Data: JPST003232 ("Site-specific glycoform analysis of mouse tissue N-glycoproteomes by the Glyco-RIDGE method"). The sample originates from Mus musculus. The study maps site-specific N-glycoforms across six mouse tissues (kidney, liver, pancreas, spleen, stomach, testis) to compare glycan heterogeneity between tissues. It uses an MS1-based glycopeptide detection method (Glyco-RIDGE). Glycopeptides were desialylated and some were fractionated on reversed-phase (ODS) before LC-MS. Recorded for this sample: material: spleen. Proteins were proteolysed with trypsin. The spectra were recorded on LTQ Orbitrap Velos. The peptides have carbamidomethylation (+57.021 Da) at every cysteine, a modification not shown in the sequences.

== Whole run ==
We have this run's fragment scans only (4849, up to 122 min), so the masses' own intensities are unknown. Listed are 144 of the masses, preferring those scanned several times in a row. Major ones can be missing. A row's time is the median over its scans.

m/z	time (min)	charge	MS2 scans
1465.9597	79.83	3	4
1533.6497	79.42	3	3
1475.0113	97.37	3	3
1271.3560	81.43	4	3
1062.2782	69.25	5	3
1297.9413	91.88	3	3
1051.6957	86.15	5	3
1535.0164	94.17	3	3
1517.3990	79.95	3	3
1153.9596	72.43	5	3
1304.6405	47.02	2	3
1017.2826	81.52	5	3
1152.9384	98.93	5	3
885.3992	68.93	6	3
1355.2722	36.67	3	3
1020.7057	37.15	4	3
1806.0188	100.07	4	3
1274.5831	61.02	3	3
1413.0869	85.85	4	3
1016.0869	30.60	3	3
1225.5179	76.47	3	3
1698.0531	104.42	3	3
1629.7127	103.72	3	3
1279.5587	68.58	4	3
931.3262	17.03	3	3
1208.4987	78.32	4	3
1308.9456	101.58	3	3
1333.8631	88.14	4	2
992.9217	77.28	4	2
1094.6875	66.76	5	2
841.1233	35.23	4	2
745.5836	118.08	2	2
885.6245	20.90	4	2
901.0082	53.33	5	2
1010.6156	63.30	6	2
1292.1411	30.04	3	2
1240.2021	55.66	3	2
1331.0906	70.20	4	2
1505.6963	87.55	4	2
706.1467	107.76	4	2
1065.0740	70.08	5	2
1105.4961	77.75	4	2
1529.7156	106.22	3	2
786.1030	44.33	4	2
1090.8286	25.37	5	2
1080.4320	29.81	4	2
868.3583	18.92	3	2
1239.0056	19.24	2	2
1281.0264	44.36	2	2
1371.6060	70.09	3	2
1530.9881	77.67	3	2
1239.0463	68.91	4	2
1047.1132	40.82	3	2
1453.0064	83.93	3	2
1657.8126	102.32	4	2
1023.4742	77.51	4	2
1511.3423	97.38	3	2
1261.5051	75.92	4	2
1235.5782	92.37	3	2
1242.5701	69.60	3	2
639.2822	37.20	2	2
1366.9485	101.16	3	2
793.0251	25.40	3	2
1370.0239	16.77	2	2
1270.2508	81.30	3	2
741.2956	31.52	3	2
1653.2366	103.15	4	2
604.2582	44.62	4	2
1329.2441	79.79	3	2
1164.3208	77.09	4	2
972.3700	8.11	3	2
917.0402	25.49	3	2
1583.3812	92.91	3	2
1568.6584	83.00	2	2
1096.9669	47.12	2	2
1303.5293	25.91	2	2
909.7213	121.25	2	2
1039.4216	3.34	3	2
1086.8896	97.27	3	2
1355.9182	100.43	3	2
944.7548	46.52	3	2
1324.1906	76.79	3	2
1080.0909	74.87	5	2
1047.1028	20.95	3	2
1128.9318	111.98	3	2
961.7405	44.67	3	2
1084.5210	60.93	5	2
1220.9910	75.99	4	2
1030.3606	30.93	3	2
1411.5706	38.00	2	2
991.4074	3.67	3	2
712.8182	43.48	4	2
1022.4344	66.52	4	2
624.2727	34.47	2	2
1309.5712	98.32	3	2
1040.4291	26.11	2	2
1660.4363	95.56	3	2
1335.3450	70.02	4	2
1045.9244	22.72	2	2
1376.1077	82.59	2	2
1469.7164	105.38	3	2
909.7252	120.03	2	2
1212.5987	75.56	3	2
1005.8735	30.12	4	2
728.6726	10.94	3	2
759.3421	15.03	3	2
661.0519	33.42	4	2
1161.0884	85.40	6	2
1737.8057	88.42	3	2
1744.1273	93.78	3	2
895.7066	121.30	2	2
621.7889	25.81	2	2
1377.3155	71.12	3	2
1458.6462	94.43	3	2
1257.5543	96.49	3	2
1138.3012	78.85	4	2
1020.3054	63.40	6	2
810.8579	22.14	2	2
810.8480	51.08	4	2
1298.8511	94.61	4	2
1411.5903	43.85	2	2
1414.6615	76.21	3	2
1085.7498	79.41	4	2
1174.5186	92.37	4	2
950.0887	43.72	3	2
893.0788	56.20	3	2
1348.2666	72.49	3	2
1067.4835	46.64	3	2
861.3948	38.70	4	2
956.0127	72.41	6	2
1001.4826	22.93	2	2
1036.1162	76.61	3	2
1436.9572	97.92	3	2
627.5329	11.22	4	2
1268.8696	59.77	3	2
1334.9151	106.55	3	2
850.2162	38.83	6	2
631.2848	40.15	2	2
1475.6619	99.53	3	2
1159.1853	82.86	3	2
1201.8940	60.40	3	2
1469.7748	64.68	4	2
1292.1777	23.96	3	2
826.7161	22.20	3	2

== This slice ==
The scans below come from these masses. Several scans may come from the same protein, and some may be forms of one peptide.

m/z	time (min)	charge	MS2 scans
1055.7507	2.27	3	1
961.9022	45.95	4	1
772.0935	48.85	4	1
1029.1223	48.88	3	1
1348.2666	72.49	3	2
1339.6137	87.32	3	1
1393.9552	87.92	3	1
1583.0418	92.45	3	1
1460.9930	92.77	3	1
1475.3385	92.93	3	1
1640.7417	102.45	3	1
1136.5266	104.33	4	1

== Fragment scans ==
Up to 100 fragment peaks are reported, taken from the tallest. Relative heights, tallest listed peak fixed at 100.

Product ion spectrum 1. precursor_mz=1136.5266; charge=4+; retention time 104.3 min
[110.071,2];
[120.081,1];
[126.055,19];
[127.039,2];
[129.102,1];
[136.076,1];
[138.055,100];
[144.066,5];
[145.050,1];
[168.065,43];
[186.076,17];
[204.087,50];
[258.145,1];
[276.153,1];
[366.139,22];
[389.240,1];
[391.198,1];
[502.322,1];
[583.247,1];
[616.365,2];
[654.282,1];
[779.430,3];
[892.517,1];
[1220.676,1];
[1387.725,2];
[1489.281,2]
Annotated peaks: none
Match: no peptide assigned

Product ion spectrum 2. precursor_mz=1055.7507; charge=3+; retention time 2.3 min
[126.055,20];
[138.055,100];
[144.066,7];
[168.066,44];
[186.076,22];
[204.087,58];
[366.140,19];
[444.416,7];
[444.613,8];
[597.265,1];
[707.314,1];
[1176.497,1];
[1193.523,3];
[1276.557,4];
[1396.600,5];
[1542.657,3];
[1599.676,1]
Annotated peaks: none
Match: unidentified

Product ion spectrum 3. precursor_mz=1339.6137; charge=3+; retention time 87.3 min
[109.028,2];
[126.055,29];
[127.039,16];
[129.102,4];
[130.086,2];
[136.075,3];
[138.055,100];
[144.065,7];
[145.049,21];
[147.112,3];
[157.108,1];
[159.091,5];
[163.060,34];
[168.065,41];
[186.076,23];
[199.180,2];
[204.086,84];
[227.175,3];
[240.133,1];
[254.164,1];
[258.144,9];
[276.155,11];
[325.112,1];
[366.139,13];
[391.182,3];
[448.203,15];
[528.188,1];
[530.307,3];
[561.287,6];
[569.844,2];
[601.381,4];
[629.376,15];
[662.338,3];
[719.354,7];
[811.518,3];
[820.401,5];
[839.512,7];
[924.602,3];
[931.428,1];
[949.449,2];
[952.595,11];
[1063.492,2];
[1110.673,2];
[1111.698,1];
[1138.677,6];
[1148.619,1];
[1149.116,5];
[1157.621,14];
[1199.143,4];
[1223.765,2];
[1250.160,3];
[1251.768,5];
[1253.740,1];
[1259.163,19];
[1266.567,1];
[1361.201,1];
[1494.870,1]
Annotated peaks:
ion	m/z
y1	147.112
y2	276.155
y3	391.182
y4	448.203
y5	561.287
y6	662.338
y7	719.354
y8	820.401
y9	949.449
y10	1063.492
b2	254.164
b4	530.307
b5	629.376
b7	839.512
b8	952.595
b9	1138.677
b9^2	569.844
b10	1251.768
y1-18	129.102
y1-17	130.086
y2-18	258.144
y9-18	931.428
a5	601.381
a7	811.518
a8	924.602
a9	1110.673
a10	1223.765
oxonium HexNAc fragment	138.055
oxonium HexNAc fragment	144.065
oxonium HexNAc-2H2O	168.065
oxonium HexNAc-H2O	186.076
oxonium HexNAc	204.086
oxonium HexHexNAc	366.139
oxonium Hex2HexNAc	528.188
Y0^2	1157.621
Y1^2	1259.163
internal IL-28	199.180
internal IL	227.175
immonium Y	136.075
immonium W	159.091
Match: RPYIVPILWLN(+1702.58)ETGTIGDEK
Posterior probability: 90%
Could also be: none close

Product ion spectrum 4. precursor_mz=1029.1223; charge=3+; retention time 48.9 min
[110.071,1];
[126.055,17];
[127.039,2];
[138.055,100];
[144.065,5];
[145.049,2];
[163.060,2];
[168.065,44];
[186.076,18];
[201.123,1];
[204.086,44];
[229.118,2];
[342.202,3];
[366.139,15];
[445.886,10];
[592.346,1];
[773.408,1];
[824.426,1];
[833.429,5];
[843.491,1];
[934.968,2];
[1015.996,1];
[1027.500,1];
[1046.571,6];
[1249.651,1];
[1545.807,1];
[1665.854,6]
Annotated peaks:
ion	m/z
b2	229.118
b3	342.202
b5	592.346
a2	201.123
oxonium HexNAc fragment	138.055
oxonium HexNAc fragment	144.065
oxonium HexNAc-2H2O	168.065
oxonium HexNAc-H2O	186.076
oxonium HexNAc	204.086
oxonium HexHexNAc	366.139
Y1^2	833.429
Y2^2	934.968
Y3^2	1015.996
Y1	1665.854
immonium H	110.071
Match: DIILHSTGHN(+1622.58)ISR
Posterior probability: 90%
Could also be: none close

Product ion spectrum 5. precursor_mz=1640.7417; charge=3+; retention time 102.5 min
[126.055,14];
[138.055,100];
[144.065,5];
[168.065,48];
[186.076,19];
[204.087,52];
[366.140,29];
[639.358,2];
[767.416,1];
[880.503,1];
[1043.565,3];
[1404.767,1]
Annotated peaks: none
Match: no reliable match

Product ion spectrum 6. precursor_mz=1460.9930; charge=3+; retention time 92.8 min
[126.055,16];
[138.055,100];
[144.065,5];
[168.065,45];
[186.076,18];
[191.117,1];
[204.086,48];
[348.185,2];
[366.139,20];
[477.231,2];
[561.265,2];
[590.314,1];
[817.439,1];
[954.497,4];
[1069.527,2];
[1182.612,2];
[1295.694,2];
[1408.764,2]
Annotated peaks: none
Match: not identified

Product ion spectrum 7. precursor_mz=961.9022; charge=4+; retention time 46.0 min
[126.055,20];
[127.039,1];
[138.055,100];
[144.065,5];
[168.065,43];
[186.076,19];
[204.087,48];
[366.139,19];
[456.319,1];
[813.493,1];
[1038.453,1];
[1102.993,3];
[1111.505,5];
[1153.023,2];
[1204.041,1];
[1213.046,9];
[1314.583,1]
Annotated peaks: none
Match: none found

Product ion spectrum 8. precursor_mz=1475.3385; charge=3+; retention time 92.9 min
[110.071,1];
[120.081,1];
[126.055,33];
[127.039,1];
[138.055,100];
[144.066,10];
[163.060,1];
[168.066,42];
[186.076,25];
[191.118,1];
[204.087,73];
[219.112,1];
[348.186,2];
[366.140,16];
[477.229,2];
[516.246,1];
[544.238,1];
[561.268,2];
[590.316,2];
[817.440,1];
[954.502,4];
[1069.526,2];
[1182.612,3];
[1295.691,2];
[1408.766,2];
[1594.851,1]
Annotated peaks: none
Match: no peptide assigned

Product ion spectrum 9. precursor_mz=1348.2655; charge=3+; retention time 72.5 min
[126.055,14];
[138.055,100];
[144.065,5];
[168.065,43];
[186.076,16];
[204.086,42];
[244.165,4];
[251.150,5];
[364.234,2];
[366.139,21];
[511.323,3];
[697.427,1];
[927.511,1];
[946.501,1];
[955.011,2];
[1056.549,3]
Annotated peaks:
ion	m/z
y2	244.165
y5	511.323
y7	697.427
y9	927.511
b2	251.150
b3	364.234
oxonium HexNAc fragment	138.055
oxonium HexNAc fragment	144.065
oxonium HexNAc-2H2O	168.065
oxonium HexNAc-H2O	186.076
oxonium HexNAc	204.086
oxonium HexHexNAc	366.139
Y0^2	955.011
Y1^2	1056.549
Match: LHINYNNLTESVGPLPK plus an N-glycan near 2134 Da; its composition is open
Posterior probability: 90%
Could also be: none close

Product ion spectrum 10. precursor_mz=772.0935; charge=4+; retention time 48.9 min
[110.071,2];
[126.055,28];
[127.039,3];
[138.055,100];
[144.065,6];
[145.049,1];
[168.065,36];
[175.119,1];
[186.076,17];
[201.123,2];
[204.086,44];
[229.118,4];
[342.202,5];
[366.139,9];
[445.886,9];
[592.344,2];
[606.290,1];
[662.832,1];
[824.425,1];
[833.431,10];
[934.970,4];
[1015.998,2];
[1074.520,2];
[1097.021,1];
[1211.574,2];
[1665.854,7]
Annotated peaks:
ion	m/z
y1	175.119
b2	229.118
b3	342.202
b5	592.344
a2	201.123
oxonium HexNAc fragment	138.055
oxonium HexNAc fragment	144.065
oxonium HexNAc-2H2O	168.065
oxonium HexNAc-H2O	186.076
oxonium HexNAc	204.086
oxonium HexHexNAc	366.139
Y1^2	833.431
Y2^2	934.970
Y3^2	1015.998
Y4^2	1097.021
Y1	1665.854
immonium H	110.071
Match: DIILHSTGHN(+1622.58)ISR
Posterior probability: 90%
Could also be: none close

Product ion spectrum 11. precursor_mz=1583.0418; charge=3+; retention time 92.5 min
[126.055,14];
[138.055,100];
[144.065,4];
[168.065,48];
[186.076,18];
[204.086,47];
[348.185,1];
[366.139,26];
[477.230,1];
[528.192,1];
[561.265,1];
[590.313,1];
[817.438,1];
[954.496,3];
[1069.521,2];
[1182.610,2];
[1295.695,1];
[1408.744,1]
Annotated peaks: none
Match: unidentified

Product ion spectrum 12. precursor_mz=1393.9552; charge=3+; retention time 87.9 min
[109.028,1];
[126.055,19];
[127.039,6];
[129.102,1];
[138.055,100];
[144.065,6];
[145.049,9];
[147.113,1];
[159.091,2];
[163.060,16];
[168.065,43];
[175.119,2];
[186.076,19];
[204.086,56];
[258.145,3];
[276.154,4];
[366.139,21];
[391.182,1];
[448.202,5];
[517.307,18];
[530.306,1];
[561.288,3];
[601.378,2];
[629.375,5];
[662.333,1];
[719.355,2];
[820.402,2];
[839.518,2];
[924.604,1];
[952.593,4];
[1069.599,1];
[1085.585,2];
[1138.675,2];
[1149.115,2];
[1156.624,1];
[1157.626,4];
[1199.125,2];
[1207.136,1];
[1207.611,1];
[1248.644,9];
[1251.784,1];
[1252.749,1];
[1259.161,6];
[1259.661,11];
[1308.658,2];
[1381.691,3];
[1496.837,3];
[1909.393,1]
Annotated peaks:
ion	m/z
y1	147.113
y2	276.154
y3	391.182
y4	448.202
y5	561.288
y6	662.333
y7	719.355
y8	820.402
b4	530.306
b5	629.375
b7	839.518
b8	952.593
b9	1138.675
y1-18	129.102
y2-18	258.145
a5	601.378
a8	924.604
oxonium HexNAc fragment	138.055
oxonium HexNAc fragment	144.065
oxonium HexNAc-2H2O	168.065
oxonium HexNAc-H2O	186.076
oxonium HexNAc	204.086
oxonium HexHexNAc	366.139
Y0^2	1157.626
Y1^2	1259.161
immonium W	159.091
Y1^2 M+1	1259.661
Match: RPYIVPILWLNETGTIGDEK plus an N-glycan near 1865 Da; its composition is open, taking the precursor as the M+1 isotope peak
Posterior probability: 90%
Could also be: none close

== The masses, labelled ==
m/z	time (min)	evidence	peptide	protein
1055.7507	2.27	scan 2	not assigned	-
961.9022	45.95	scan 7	not assigned	-
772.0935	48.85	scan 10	DIILHSTGHN(+1622.58)ISR	Lnpep
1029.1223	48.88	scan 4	DIILHSTGHN(+1622.58)ISR	Lnpep
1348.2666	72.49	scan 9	LHINYNNLTESVGPLPK, glycosylated (about 2134 Da of glycan, composition uncertain)	Lum
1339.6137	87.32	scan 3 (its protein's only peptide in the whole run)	RPYIVPILWLN(+1702.58)ETGTIGDEK	Cd36 (rests on one peptide)
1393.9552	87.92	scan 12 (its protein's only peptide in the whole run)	RPYIVPILWLNETGTIGDEK, glycosylated (about 1865 Da of glycan, composition uncertain), taking the precursor as the M+1 isotope peak	Cd36 (rests on one peptide)
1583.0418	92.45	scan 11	not assigned	-
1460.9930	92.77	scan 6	not assigned	-
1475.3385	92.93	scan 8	not assigned	-
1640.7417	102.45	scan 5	not assigned	-
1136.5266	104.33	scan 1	not assigned	-